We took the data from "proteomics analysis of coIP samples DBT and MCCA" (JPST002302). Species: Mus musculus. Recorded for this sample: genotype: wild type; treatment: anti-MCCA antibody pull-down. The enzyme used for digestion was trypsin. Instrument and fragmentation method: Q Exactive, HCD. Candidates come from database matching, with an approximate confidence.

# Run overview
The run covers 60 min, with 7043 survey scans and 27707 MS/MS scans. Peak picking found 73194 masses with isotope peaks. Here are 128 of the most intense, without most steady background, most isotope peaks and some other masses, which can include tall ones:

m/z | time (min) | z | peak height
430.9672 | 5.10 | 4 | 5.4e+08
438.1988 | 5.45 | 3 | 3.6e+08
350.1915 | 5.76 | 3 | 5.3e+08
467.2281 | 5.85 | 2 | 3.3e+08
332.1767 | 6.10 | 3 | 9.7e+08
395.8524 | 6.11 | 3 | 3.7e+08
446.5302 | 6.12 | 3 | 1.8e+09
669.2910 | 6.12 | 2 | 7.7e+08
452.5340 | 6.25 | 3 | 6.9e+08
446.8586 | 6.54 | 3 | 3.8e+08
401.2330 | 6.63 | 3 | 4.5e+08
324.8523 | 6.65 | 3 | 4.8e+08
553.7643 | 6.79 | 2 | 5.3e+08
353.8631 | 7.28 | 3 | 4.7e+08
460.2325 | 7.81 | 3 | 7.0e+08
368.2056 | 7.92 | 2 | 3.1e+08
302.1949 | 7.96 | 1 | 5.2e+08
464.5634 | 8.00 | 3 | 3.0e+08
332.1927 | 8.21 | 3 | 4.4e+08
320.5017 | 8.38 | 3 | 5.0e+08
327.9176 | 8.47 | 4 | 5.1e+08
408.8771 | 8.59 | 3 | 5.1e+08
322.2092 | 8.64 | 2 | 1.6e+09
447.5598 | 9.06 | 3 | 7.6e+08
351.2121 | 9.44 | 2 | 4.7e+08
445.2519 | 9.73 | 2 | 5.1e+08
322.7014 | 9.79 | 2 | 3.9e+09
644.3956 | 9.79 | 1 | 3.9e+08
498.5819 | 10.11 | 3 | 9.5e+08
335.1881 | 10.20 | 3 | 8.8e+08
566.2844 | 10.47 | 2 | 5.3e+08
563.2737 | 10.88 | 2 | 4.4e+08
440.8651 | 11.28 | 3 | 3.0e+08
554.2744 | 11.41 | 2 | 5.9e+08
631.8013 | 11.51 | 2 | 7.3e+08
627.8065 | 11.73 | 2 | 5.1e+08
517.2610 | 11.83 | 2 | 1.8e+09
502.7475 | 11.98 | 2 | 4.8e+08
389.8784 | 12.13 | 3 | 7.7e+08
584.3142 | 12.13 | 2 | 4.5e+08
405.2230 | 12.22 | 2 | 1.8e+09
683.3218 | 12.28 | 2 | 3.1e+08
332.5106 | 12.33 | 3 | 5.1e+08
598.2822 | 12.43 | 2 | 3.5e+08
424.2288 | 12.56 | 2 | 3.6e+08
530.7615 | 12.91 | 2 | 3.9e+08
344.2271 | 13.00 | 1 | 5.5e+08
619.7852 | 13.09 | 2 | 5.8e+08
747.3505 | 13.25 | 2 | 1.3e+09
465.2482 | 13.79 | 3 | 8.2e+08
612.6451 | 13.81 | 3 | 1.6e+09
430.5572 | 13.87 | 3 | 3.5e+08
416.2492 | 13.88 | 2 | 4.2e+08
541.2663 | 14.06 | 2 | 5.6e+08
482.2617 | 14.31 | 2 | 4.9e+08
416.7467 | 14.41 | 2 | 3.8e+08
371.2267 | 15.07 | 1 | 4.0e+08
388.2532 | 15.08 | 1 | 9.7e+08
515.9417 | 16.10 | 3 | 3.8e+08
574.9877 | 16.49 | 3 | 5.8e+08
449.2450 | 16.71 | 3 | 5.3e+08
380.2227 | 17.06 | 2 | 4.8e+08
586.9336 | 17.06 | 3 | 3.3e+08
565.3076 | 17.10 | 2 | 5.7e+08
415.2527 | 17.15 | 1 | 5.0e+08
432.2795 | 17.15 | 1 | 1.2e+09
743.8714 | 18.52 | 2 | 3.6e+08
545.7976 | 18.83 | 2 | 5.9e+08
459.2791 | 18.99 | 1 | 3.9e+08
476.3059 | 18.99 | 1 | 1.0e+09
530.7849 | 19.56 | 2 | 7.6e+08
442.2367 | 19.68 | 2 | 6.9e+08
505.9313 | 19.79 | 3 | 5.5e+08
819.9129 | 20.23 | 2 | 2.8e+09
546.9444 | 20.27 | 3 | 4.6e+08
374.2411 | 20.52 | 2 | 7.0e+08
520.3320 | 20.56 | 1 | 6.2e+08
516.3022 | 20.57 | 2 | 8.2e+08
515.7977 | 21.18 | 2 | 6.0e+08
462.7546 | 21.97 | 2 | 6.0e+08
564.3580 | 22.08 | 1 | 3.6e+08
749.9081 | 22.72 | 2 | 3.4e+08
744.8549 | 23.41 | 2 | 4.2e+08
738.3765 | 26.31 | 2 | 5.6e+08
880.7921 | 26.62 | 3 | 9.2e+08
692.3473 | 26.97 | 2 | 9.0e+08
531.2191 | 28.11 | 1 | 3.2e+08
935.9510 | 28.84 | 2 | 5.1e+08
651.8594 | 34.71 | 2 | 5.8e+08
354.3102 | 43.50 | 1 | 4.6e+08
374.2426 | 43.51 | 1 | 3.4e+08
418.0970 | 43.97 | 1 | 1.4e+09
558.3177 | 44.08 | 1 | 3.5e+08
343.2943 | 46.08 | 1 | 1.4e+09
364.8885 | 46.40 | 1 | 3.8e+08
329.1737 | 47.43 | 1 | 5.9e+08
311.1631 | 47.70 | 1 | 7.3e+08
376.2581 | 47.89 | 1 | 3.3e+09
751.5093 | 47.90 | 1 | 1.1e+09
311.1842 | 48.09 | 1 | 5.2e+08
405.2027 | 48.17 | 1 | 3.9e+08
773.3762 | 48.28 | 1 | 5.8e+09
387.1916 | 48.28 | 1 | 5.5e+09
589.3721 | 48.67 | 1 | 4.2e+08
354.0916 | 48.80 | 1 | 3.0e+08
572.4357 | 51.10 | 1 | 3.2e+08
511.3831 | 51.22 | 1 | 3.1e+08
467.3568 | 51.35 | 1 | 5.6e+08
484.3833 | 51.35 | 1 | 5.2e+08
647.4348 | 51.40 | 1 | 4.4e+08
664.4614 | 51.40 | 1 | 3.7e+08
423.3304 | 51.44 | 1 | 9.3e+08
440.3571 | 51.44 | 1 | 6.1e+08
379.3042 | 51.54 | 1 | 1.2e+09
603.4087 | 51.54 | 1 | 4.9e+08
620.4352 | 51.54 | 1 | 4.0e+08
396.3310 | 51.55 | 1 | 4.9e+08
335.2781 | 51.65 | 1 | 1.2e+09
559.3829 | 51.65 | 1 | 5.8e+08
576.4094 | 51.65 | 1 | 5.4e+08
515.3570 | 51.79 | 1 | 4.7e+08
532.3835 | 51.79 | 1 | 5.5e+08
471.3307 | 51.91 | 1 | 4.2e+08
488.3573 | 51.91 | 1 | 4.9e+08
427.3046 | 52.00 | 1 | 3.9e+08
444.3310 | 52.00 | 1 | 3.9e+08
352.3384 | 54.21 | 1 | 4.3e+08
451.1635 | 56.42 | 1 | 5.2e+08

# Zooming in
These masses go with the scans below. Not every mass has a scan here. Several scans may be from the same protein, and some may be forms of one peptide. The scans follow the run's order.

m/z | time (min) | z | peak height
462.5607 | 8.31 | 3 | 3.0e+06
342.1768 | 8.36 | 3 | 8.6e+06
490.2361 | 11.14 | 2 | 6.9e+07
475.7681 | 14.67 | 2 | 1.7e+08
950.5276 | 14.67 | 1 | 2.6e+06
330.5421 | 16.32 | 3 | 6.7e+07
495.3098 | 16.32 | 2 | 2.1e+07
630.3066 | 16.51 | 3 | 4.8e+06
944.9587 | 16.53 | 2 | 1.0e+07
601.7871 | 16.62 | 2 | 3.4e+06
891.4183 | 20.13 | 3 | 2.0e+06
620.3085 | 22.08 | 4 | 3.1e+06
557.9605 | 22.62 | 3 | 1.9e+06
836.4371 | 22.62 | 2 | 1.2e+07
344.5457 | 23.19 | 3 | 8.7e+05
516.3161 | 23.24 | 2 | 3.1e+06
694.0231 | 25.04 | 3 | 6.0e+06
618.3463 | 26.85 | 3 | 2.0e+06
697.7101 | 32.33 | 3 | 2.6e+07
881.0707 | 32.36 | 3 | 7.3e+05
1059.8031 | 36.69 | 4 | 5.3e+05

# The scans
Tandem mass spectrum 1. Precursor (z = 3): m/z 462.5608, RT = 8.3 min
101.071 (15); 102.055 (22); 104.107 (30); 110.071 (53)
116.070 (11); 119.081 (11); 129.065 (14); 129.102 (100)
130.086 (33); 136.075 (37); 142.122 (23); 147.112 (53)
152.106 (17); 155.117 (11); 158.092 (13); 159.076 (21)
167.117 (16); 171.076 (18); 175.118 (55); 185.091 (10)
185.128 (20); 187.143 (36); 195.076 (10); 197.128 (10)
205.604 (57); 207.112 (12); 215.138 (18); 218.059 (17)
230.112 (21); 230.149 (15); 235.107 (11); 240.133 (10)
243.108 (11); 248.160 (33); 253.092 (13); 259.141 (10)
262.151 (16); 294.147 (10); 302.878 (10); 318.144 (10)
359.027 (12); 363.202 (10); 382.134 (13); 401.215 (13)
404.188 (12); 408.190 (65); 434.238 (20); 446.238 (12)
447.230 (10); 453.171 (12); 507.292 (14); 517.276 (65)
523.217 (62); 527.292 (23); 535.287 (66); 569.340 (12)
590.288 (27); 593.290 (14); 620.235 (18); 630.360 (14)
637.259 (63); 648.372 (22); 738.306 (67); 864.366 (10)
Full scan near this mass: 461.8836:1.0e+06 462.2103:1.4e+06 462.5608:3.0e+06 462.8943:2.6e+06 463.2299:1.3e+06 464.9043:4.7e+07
Call: KAYATITNN[Deamidated]C[Carbamidomethyl]TK, 0.98
Source protein: Titin (Ttn, A2ASS6)
Interpreted peaks: 116.070 [y2-17^2+]; 129.102 [y1-18]; 130.086 [y1-17]; 136.075 [Imm-Y]; 147.112 [y1]; 187.143 [internal TI-28]; 197.128 [internal TI-18]; 207.112 [internal AY-28]; 215.138 [internal TI]; 230.149 [y2-18]; 235.107 [internal AY]; 248.160 [y2]; 259.141 [b5-18^2+]; 363.202 [b3]; 408.190 [y3]; 434.238 [b4]; 507.292 [a5]; 517.276 [b5-18]; 523.217 [y4]; 535.287 [b5]; 620.235 [y5-17]; 630.360 [b6-18]; 637.259 [y5]; 648.372 [b6]; 738.306 [y6]

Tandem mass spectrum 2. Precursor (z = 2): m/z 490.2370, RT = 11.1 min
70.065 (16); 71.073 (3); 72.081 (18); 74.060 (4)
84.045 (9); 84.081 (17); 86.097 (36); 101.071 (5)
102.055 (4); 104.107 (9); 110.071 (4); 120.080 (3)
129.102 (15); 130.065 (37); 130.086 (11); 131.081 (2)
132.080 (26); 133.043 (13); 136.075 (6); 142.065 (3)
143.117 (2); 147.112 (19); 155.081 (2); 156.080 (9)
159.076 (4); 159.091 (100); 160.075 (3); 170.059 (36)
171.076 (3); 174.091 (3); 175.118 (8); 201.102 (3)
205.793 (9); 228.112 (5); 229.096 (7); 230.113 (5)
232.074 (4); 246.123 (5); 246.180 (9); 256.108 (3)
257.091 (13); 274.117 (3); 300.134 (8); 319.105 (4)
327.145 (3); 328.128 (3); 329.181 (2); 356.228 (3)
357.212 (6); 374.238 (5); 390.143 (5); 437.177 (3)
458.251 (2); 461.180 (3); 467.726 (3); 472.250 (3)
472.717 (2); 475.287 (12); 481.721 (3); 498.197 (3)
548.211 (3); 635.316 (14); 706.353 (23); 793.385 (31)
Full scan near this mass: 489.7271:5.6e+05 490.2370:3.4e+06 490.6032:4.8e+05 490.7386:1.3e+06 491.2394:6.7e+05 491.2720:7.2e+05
Call: WSAC[Carbamidomethyl]TQVK, 0.99
Source protein: Titin (Ttn, A2ASS6)
Interpreted peaks: 72.081 [Imm-V]; 74.060 [Imm-T]; 84.045 [Imm-Q-17]; 84.081 [Imm-K-17]; 101.071 [Imm-Q]; 129.102 [y1-18]; 130.086 [y1-17]; 131.081 [internal SA-28]; 133.043 [Imm-C(cam)]; 147.112 [y1]; 159.076 [internal SA]; 159.091 [Imm-W]; 230.113 [internal TQ]; 232.074 [internal AC[Carbamidomethyl]]; 246.123 [a2]; 246.180 [y2]; 256.108 [b2-18]; 274.117 [b2]; 319.105 [internal SAC[Carbamidomethyl]]; 327.145 [b3-18]; 329.181 [internal TQV]; 356.228 [y3-18]; 357.212 [y3-17]; 374.238 [y3]; 390.143 [internal C[Carbamidomethyl]TQ]; 461.180 [internal AC[Carbamidomethyl]TQ]; 475.287 [y4]; 481.721 [p-17^2+]; 635.316 [y5]; 706.353 [y6]; 793.385 [y7]

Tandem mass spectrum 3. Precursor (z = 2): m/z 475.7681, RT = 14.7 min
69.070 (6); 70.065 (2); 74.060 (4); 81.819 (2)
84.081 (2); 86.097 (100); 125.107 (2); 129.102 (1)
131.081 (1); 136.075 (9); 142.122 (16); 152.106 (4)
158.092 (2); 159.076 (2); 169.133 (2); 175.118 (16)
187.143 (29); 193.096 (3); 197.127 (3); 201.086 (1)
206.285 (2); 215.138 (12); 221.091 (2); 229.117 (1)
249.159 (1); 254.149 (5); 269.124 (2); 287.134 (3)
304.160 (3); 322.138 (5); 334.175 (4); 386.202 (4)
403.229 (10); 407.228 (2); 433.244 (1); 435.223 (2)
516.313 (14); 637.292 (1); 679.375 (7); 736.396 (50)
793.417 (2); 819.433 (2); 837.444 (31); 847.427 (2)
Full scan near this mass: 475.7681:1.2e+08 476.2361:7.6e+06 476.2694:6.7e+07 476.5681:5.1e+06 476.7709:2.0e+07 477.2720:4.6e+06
Call: ITGYIVER, 0.99
Source protein: Titin (Ttn, A2ASS6)
Interpreted peaks: 74.060 [Imm-T]; 86.097 [Imm-L/I]; 131.081 [internal TG-28]; 136.075 [Imm-Y]; 158.092 [y1-17]; 159.076 [internal TG]; 175.118 [y1]; 187.143 [a2]; 193.096 [internal GY-28]; 197.127 [b2-18]; 215.138 [b2]; 221.091 [internal GY]; 229.117 [internal VE]; 254.149 [b3-18]; 287.134 [y2-17]; 304.160 [y2]; 322.138 [internal TGY]; 334.175 [internal GYI]; 386.202 [y3-17]; 403.229 [y3]; 407.228 [a4]; 433.244 [internal GYIV]; 435.223 [b4]; 516.313 [y4]; 679.375 [y5]; 736.396 [y6]; 819.433 [y7-18]; 837.444 [y7]

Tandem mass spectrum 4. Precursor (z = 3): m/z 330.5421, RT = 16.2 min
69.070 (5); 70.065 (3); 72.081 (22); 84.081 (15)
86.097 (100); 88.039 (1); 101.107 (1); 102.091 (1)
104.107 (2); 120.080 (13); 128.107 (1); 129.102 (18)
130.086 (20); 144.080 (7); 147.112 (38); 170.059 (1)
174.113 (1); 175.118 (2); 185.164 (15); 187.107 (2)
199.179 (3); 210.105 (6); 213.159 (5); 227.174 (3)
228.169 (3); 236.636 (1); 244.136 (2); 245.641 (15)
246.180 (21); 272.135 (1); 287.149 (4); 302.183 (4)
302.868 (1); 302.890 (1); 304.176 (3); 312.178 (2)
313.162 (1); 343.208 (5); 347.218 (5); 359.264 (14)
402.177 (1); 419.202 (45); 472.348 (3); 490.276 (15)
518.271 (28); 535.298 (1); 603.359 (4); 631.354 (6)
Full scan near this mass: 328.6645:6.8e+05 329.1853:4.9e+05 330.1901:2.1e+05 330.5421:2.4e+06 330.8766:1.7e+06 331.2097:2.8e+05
Call: FRDVIIVK, 0.99
Source protein: Titin (Ttn, A2ASS6)
Interpreted peaks: 72.081 [Imm-V]; 84.081 [Imm-K-17]; 86.097 [Imm-L/I]; 88.039 [Imm-D]; 101.107 [Imm-K]; 120.080 [Imm-F]; 129.102 [y1-18]; 130.086 [y1-17]; 144.080 [b2-17^2+]; 147.112 [y1]; 185.164 [internal VI-28]; 199.179 [internal II-28]; 210.105 [b3^2+]; 213.159 [internal VI]; 227.174 [internal II]; 228.169 [y2-18]; 246.180 [y2]; 272.135 [internal RD]; 287.149 [b2-17]; 304.176 [b2]; 359.264 [y3]; 402.177 [b3-17]; 419.202 [b3]; 472.348 [y4]; 490.276 [a4]; 518.271 [b4]; 603.359 [a5]; 631.354 [b5]

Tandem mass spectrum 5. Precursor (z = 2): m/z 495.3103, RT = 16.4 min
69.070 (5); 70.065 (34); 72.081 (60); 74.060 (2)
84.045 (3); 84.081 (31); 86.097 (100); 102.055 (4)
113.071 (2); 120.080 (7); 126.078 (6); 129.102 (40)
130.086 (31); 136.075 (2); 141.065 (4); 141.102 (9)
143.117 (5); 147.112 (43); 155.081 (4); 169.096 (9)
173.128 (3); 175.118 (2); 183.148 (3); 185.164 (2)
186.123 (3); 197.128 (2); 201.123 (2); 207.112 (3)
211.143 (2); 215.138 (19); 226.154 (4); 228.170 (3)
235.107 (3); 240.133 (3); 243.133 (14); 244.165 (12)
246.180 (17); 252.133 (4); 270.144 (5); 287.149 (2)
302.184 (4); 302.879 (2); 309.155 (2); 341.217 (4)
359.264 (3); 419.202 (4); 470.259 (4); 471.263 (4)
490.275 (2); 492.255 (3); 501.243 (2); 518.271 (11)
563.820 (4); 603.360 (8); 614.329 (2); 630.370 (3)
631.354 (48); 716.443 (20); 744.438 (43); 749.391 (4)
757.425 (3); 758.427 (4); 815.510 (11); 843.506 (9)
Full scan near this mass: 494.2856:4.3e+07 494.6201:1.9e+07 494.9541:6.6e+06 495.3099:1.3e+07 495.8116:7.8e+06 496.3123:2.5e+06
Same neutral mass as scan 4, in a different charge state and at about the same time. The peaks in common include scan 4's b3, b4, b5, y1, y2 and y3.
Call: FRDVIIVK, 0.99
Source protein: Titin (Ttn, A2ASS6)
Interpreted peaks: 72.081 [Imm-V]; 84.081 [Imm-K-17]; 86.097 [Imm-L/I]; 120.080 [Imm-F]; 129.102 [y1-18]; 130.086 [y1-17]; 147.112 [y1]; 228.170 [y2-18]; 246.180 [y2]; 287.149 [b2-17]; 359.264 [y3]; 419.202 [b3]; 490.275 [a4]; 501.243 [b4-17]; 518.271 [b4]; 603.360 [a5]; 614.329 [b5-17]; 631.354 [b5]; 716.443 [a6]; 744.438 [b6]; 815.510 [a7]; 843.506 [b7]

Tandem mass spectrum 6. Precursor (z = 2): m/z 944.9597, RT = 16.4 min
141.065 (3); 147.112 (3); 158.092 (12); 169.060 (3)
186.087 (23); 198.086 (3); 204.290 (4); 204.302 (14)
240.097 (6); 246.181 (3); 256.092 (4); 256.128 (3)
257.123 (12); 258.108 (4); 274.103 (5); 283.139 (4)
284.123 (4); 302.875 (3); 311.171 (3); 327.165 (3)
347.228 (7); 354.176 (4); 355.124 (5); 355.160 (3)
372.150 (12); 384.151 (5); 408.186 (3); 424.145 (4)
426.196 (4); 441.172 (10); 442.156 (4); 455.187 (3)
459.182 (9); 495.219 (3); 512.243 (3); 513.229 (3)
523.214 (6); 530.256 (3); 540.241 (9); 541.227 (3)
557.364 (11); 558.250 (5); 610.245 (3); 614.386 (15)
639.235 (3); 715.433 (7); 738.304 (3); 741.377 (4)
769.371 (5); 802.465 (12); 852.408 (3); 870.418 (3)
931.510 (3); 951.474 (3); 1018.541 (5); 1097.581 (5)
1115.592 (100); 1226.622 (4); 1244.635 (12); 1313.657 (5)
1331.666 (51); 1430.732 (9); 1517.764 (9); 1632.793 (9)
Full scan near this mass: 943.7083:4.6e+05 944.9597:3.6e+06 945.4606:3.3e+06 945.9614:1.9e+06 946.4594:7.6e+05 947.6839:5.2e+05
Call: NAADSVSEPSESTGPITVK, 0.99
Source protein: Titin (Ttn, A2ASS6)
Interpreted peaks: 147.112 [y1]; 158.092 [a2]; 169.060 [b2-17]; 186.087 [b2]; 240.097 [b3-17]; 246.181 [y2]; 256.092 [internal ADS-18]; 256.128 [internal TGP]; 257.123 [b3]; 258.108 [internal AAD]; 274.103 [internal ADS]; 347.228 [y3]; 355.124 [b4-17]; 372.150 [b4]; 441.172 [b5-18]; 442.156 [b5-17]; 459.182 [b5]; 530.256 [a6]; 540.241 [b6-18]; 541.227 [b6-17]; 557.364 [y5]; 558.250 [b6]; 614.386 [y6]; 715.433 [y7]; 802.465 [y8]; 931.510 [y9]; 1018.541 [y10]; 1097.581 [y11-18]; 1115.592 [y11]; 1226.622 [y12-18]; 1244.635 [y12]; 1313.657 [y13-18]; 1331.666 [y13]; 1430.732 [y14]; 1517.764 [y15]; 1632.793 [y16]

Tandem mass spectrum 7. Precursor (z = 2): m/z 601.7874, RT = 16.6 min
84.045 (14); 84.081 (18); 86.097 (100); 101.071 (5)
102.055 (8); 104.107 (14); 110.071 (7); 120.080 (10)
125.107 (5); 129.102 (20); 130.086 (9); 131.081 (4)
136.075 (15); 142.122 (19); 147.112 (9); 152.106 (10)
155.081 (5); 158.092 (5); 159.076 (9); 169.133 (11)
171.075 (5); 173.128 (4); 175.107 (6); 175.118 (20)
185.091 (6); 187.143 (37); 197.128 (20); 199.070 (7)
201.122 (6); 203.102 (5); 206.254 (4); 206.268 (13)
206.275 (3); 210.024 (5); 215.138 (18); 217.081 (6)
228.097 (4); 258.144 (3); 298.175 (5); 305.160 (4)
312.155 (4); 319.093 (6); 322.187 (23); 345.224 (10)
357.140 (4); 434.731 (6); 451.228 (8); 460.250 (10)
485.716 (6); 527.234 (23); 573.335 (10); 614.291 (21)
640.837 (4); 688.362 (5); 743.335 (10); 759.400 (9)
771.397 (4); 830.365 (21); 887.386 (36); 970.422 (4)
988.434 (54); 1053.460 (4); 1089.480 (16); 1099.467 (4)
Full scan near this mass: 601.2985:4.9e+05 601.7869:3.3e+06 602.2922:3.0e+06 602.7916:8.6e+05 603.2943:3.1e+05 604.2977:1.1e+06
Call: LTTGSEYQ[Deamidated]FR, 0.99
Source protein: Titin (Ttn, A2ASS6)
Interpreted peaks: 84.045 [Imm-E-18]; 86.097 [Imm-L/I]; 102.055 [Imm-E]; 120.080 [Imm-F]; 131.081 [internal TG-28]; 136.075 [Imm-Y]; 158.092 [y1-17]; 159.076 [internal TG]; 175.107 [internal TT-28]; 175.118 [y1]; 185.091 [internal TT-18]; 187.143 [a2]; 197.128 [b2-18]; 199.070 [internal SE-18]; 203.102 [internal TT]; 215.138 [b2]; 217.081 [internal SE]; 298.175 [b3-18]; 305.160 [y2-17]; 322.187 [y2]; 451.228 [y3]; 485.716 [y8-18^2+]; 614.291 [y4]; 743.335 [y5]; 830.365 [y6]; 887.386 [y7]; 970.422 [y8-18]; 988.434 [y8]; 1089.480 [y9]

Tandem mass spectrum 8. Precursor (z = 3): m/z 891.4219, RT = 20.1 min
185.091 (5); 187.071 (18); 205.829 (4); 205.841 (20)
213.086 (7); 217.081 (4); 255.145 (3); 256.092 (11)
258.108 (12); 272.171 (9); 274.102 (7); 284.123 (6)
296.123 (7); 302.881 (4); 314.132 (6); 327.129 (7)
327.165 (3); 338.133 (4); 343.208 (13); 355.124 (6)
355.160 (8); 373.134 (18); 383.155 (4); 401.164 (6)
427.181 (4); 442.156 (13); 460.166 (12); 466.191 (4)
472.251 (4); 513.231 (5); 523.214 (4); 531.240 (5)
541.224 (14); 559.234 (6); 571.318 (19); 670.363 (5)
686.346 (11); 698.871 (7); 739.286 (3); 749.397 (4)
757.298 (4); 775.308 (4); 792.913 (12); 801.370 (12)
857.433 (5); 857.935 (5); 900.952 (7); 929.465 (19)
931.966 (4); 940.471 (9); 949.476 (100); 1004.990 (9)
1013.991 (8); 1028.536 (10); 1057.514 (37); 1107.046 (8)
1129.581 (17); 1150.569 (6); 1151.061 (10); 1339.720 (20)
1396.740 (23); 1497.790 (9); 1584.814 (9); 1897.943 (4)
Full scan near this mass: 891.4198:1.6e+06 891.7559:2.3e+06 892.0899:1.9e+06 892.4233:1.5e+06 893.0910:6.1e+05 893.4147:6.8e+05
Call: N[Deamidated]AADSVSEPSESTGPITVKDDVEAPR, 0.99
Source protein: Titin (Ttn, A2ASS6)
Interpreted peaks: 185.091 [internal PS]; 187.071 [b2]; 217.081 [internal SE]; 255.145 [y2-17]; 256.092 [internal ADS-18]; 258.108 [b3]; 272.171 [y2]; 274.102 [internal ADS]; 296.123 [internal SEP-18]; 314.132 [internal SEP]; 343.208 [y3]; 355.124 [b4-18]; 373.134 [b4]; 401.164 [internal SEPS]; 442.156 [b5-18]; 460.166 [b5]; 472.251 [y4]; 531.240 [a6]; 541.224 [b6-18]; 559.234 [b6]; 571.318 [y5]; 670.363 [y12^2+]; 686.346 [y6]; 698.871 [y13^2+]; 749.397 [y14^2+]; 757.298 [b8-18]; 775.308 [b8]; 792.913 [y15^2+]; 801.370 [y7]; 857.433 [y16^2+]; 857.935 [y16^2+ 13C]; 900.952 [y17^2+]; 929.465 [y8]; 940.471 [y18-18^2+]; 949.476 [y18^2+]; 1004.990 [y19-18^2+]; 1013.991 [y19^2+]; 1028.536 [y9]; 1057.514 [y20^2+]; 1107.046 [y21^2+]; 1129.581 [y10]; 1150.569 [y22^2+]; 1151.061 [y22^2+ 13C]; 1339.720 [y12]; 1396.740 [y13]; 1497.790 [y14]; 1584.814 [y15]; 1897.943 [y18]

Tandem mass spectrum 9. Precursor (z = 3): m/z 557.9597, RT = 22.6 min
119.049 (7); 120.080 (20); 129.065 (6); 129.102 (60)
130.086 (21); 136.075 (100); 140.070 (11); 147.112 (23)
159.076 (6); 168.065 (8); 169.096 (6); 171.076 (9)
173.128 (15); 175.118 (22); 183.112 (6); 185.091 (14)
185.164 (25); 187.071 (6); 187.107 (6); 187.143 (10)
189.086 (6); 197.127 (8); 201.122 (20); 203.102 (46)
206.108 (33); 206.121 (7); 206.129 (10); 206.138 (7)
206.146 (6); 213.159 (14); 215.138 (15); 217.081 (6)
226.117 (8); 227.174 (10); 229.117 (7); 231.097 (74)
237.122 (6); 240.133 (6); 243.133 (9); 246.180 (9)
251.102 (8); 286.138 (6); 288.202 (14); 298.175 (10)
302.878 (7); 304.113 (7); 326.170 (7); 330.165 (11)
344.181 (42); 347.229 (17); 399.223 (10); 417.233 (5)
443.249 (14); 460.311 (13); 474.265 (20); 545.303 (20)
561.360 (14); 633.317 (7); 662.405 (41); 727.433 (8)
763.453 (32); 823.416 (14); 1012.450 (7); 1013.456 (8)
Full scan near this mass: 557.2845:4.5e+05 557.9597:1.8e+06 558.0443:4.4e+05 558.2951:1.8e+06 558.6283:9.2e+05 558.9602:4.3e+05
Call: TEIVSTDYTTTLTVK, 0.99
Source protein: Titin (Ttn, A2ASS6)
Interpreted peaks: 129.102 [y1-18]; 130.086 [y1-17]; 136.075 [Imm-Y]; 147.112 [y1]; 169.096 [internal VS-18]; 171.076 [internal ST-18]; 173.128 [internal TV-28]; 183.112 [internal TV-18]; 185.164 [internal IV-28]; 187.107 [internal VS]; 187.143 [internal TL-28]; 189.086 [internal ST]; 197.127 [internal TL-18]; 201.122 [internal TV]; 203.102 [a2]; 213.159 [internal IV]; 215.138 [internal TL]; 217.081 [internal TD]; 231.097 [b2]; 243.133 [internal EI]; 246.180 [y2]; 304.113 [internal STD]; 326.170 [b3-18]; 344.181 [b3]; 347.229 [y3]; 417.233 [internal TTTL]; 443.249 [b4]; 460.311 [y4]; 561.360 [y5]; 662.405 [y6]; 763.453 [y7]

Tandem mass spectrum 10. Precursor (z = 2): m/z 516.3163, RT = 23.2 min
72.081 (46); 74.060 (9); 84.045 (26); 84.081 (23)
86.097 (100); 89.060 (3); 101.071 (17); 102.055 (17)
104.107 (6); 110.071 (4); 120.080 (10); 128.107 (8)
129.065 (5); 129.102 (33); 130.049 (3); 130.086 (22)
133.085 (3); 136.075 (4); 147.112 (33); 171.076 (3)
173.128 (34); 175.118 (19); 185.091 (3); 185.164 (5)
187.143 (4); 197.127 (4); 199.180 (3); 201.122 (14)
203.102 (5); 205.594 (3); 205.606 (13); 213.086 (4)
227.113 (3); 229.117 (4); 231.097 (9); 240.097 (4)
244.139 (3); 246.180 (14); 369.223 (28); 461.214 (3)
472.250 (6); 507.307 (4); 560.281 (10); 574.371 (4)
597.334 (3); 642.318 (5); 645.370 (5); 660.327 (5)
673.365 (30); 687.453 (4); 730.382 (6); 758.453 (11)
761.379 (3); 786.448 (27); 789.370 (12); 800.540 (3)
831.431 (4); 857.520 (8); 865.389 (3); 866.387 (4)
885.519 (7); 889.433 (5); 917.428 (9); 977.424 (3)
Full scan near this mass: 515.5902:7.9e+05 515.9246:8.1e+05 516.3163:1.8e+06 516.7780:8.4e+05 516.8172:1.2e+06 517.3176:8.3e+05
Compared with scan 5, the neutral mass is about 42.01 Da heavier. The peaks in common include that scan's y1 and y2. Moved by the same mass: that scan's b3 to 461.214, b4 to 560.281, b5 to 673.365, b6 to 786.448, b7 to 885.519.
Call: [Acetyl]-FRDVIIVK, 0.65
Source protein: Titin (Ttn, A2ASS6), if the peptide is right
Interpreted peaks: 72.081 [Imm-V]; 84.081 [Imm-K-17]; 86.097 [Imm-L/I]; 120.080 [Imm-F]; 129.102 [y1-18]; 130.086 [y1-17]; 147.112 [y1]; 246.180 [y2]; 461.214 [b3]; 507.307 [p-18^2+]; 560.281 [b4]; 645.370 [a5]; 673.365 [b5]; 758.453 [a6]; 786.448 [b6]; 857.520 [a7]; 885.519 [b7]

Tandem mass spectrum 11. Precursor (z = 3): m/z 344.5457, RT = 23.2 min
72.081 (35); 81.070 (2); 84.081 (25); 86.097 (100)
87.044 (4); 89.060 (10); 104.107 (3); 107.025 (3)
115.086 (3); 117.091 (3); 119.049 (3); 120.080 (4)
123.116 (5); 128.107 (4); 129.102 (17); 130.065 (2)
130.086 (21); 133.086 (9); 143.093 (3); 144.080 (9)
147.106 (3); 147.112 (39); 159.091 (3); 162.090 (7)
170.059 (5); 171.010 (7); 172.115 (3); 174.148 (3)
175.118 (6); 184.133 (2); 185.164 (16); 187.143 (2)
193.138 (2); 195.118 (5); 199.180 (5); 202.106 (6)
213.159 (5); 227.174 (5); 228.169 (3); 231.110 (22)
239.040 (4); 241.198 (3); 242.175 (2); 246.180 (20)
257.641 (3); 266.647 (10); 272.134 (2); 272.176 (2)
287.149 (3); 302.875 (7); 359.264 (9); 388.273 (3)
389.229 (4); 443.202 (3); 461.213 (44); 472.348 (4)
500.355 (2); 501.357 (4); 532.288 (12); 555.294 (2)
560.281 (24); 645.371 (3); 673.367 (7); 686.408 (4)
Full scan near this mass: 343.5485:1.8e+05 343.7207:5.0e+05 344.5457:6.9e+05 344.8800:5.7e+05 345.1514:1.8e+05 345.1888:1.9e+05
Relative to scan 5, this peptide measures about 42.01 Da heavier. Recurring here: that scan's y1, y2 and y3. Moved by the same mass: that scan's b3 to 461.213, b4 to 560.281, b5 to 673.367.
Call: [Acetyl]-FRDVIIVK, 0.85
Source protein: Titin (Ttn, A2ASS6)
Interpreted peaks: 72.081 [Imm-V]; 84.081 [Imm-K-17]; 86.097 [Imm-L/I]; 120.080 [Imm-F]; 129.102 [y1-18]; 130.086 [y1-17]; 147.112 [y1]; 162.090 [a1]; 185.164 [internal VI-28]; 199.180 [internal II-28]; 213.159 [internal VI]; 227.174 [internal II]; 228.169 [y2-18]; 231.110 [b3^2+]; 246.180 [y2]; 272.134 [b4-17^2+]; 359.264 [y3]; 443.202 [b3-18]; 461.213 [b3]; 472.348 [y4]; 532.288 [a4]; 560.281 [b4]; 645.371 [a5]; 673.367 [b5]

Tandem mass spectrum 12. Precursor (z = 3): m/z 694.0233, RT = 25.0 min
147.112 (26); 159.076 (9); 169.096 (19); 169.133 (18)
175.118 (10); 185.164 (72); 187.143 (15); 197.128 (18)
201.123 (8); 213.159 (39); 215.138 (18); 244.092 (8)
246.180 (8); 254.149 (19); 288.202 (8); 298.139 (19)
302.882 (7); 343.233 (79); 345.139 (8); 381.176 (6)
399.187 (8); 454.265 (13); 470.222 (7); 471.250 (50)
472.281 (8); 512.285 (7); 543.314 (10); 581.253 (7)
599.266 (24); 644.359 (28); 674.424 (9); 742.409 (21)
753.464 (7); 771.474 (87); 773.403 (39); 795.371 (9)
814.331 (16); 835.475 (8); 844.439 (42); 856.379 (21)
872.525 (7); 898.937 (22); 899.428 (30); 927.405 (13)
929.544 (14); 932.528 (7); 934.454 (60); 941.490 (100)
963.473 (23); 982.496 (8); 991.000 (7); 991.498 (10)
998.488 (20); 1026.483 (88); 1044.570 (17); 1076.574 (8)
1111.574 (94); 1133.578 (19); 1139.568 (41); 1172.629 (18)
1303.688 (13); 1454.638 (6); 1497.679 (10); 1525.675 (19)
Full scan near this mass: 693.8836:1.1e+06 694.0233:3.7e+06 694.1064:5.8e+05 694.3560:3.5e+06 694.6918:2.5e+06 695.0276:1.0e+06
Call: none found

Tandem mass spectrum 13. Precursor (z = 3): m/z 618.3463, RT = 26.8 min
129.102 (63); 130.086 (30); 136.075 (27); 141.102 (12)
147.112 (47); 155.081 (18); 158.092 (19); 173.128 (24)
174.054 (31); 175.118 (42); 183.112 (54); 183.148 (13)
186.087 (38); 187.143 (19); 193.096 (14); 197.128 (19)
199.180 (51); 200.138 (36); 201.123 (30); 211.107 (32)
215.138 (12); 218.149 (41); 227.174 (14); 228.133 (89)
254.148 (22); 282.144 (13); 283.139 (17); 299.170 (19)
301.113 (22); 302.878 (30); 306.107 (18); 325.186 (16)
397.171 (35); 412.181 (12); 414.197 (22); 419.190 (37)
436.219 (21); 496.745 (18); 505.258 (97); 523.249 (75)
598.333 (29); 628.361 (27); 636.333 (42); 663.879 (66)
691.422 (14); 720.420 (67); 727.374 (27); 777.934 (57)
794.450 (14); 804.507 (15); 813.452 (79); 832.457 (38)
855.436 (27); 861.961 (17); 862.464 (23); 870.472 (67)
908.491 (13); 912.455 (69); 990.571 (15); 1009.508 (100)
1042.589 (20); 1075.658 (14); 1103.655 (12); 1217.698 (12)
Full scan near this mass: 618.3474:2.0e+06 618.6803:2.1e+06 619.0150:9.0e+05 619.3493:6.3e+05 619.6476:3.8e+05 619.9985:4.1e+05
Call: INADIAGRPLPVISW[Dioxidation]AK, 0.90
Source protein: Titin (Ttn, A2ASS6)
Interpreted peaks: 129.102 [y1-18]; 130.086 [y1-17]; 147.112 [y1]; 158.092 [internal NA-28]; 186.087 [internal NA]; 197.128 [internal PV]; 200.138 [a2]; 201.123 [y2-17]; 211.107 [b2-17]; 218.149 [y2]; 228.133 [b2]; 282.144 [b3-17]; 299.170 [b3]; 301.113 [internal NAD]; 306.107 [internal SW[Dioxidation]]; 397.171 [b4-17]; 414.197 [b4]; 419.190 [y3-17]; 436.219 [y3]; 523.249 [y4]; 628.361 [y11^2+]; 636.333 [y5]; 663.879 [y12^2+]; 720.420 [y13^2+]; 777.934 [y14^2+]; 813.452 [y15^2+]; 832.457 [y7]; 861.961 [y16-17^2+]; 862.464 [y16-17^2+ 13C]; 870.472 [y16^2+]; 908.491 [b9]; 1042.589 [y9]; 1217.698 [b12]

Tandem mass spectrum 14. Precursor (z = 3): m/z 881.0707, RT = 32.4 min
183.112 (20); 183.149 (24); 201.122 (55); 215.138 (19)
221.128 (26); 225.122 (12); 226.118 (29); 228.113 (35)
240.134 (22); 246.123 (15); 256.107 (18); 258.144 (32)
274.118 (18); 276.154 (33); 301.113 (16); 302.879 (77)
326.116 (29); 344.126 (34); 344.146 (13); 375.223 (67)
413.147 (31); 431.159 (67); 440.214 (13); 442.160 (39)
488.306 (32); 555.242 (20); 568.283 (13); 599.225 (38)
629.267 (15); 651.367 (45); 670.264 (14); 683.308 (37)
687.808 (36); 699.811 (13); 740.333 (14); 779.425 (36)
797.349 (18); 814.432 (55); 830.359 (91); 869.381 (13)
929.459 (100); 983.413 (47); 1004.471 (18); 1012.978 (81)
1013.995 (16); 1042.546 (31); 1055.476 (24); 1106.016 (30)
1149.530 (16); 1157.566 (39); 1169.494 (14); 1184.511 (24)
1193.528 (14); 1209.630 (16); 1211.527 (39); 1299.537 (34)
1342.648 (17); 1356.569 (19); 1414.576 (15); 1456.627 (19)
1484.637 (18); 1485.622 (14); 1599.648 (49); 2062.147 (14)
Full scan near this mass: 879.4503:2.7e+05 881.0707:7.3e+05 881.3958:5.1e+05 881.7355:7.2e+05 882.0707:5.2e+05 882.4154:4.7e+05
Call: C[Pyro-carbamidomethyl]SLSWGRPQEDGGADIDYYIVEK, 0.70
Source protein: Titin (Ttn, A2ASS6), if the peptide is right
Interpreted peaks: 183.112 [internal SL-18]; 201.122 [internal SL]; 226.118 [internal PQ]; 246.123 [internal SW-28]; 256.107 [internal SW-18]; 258.144 [y2-18]; 274.118 [internal SW]; 276.154 [y2]; 301.113 [internal DGGA]; 326.116 [b3-18]; 344.126 [b3]; 344.146 [internal DID]; 375.223 [y3]; 413.147 [b4-18]; 431.159 [b4]; 440.214 [internal YYI]; 442.160 [internal DYY]; 488.306 [y4]; 555.242 [internal IDYY]; 599.225 [b5-18]; 651.367 [y5]; 670.264 [b12-17^2+]; 814.432 [y6]; 830.359 [b7]; 929.459 [y7]; 1004.471 [y18-17^2+]; 1012.978 [y18^2+]; 1042.546 [y8]; 1055.476 [b9]; 1106.016 [y19^2+]; 1149.530 [y20^2+]; 1157.566 [y9]; 1184.511 [b10]; 1299.537 [b11]; 1342.648 [y12]; 1356.569 [b12]; 1599.648 [b15]

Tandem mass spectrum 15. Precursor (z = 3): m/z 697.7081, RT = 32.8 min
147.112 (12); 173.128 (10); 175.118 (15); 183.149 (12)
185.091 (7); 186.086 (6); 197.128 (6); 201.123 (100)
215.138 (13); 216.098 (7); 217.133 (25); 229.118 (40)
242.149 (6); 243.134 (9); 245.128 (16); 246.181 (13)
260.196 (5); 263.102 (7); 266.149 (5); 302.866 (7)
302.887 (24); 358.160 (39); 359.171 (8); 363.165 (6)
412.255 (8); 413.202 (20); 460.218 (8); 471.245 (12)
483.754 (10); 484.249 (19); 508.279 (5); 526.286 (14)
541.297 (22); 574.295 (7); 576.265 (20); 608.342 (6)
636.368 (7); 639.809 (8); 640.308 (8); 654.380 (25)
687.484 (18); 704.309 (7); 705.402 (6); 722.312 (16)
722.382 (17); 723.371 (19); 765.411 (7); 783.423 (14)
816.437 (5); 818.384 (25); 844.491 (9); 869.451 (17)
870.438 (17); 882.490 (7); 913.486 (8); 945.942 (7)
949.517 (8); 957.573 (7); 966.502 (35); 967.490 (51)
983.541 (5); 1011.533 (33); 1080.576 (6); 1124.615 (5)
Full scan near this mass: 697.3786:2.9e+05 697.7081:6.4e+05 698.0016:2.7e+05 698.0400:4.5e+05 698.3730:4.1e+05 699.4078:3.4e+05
Call: DIEIKPSVELPFNTFNVK selected as M+1, 0.40; alternatively DIEIKPSVELPFN[Deamidated]TFNVK, 0.25; alternatively DIEIKPSVELPFNTFN[Deamidated]VK, 0.25
Source protein: Titin (Ttn, A2ASS6)
Interpreted peaks (best match): 147.112 [y1]; 201.123 [a2]; 229.118 [b2]; 246.181 [y2]; 358.160 [b3]; 359.171 [internal PFN]; 363.165 [internal FNT]; 412.255 [internal KPSV]; 413.202 [internal PSVE]; 460.218 [internal PFNT]; 471.245 [b4]; 483.754 [y8^2+]; 526.286 [internal PSVEL]; 608.342 [y5]; 722.382 [y6]; 765.411 [b7-18]; 783.423 [b7]; 869.451 [y7]; 882.490 [b8]; 966.502 [y8]; 983.541 [a9]; 1011.533 [b9]; 1124.615 [b10]

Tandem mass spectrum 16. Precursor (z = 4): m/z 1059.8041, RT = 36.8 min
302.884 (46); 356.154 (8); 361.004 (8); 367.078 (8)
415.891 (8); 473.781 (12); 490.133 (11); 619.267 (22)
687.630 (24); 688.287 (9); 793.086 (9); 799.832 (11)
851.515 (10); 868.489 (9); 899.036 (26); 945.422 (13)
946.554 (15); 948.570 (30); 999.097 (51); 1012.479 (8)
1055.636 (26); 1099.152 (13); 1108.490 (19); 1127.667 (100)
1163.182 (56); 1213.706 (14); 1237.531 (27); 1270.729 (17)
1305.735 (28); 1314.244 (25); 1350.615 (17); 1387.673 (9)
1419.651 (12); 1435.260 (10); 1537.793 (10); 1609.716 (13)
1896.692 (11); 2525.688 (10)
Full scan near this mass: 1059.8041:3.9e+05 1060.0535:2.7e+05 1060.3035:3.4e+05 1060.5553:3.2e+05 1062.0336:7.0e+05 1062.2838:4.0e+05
Call: EASREDVGTYELC[Carbamidomethyl]VSNTAGSITVPITVIVLDRPGPPGPIR, 0.90
Source protein: Titin (Ttn, A2ASS6)
Interpreted peaks: 473.781 [y9^2+]; 619.267 [b11^2+]; 688.287 [b6]; 899.036 [y17^2+]; 945.422 [b9]; 946.554 [y9]; 948.570 [y18^2+]; 999.097 [y19^2+]; 1055.636 [y20^2+]; 1099.152 [y21^2+]; 1108.490 [b10]; 1127.667 [y22^2+]; 1163.182 [y23^2+]; 1213.706 [y24^2+]; 1237.531 [b11]; 1270.729 [y25^2+]; 1305.735 [y26-17^2+]; 1314.244 [y26^2+]; 1350.615 [b12]; 1609.716 [b14]

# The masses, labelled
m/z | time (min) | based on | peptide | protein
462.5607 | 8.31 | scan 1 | KAYATITNN[Deamidated]C[Carbamidomethyl]TK | Ttn
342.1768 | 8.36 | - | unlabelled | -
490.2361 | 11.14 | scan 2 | WSAC[Carbamidomethyl]TQVK | Ttn
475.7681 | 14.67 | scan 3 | ITGYIVER | Ttn
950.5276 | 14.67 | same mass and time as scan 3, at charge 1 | ITGYIVER | Ttn
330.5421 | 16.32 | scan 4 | FRDVIIVK | Ttn
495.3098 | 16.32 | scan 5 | FRDVIIVK | Ttn
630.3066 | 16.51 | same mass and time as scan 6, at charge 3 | NAADSVSEPSESTGPITVK | Ttn
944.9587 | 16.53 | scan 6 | NAADSVSEPSESTGPITVK | Ttn
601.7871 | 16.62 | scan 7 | LTTGSEYQ[Deamidated]FR | Ttn
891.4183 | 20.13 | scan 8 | N[Deamidated]AADSVSEPSESTGPITVKDDVEAPR | Ttn
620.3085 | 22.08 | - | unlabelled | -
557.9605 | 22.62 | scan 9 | TEIVSTDYTTTLTVK | Ttn
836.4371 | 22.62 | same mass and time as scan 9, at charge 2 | TEIVSTDYTTTLTVK | Ttn
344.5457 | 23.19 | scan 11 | [Acetyl]-FRDVIIVK | Ttn
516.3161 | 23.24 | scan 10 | [Acetyl]-FRDVIIVK (uncertain) | Ttn, if the peptide is right
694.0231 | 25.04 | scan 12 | unlabelled | -
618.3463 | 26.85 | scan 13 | INADIAGRPLPVISW[Dioxidation]AK | Ttn
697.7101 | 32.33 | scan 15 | DIEIKPSVELPFNTFNVK selected as M+1 (modification uncertain) | Ttn
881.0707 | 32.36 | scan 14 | C[Pyro-carbamidomethyl]SLSWGRPQEDGGADIDYYIVEK (uncertain) | Ttn, if the peptide is right
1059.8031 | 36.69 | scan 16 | EASREDVGTYELC[Carbamidomethyl]VSNTAGSITVPITVIVLDRPGPPGPIR | Ttn

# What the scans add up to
- Scans 1, 2, 3, 4, 5, 6, 7, 8, 9, 11, 13, 15 and 16: 11 peptides of Titin (Ttn, A2ASS6). These scans cover residues 27032-27043, 27131-27138, 27179-27196, 27245-27284, 27340-27349, 27505-27512, 27552-27577, 27584-27591, 27598-27614 and 27625-27639 of its 35213 residues. Scans 10 and 14 may belong here too.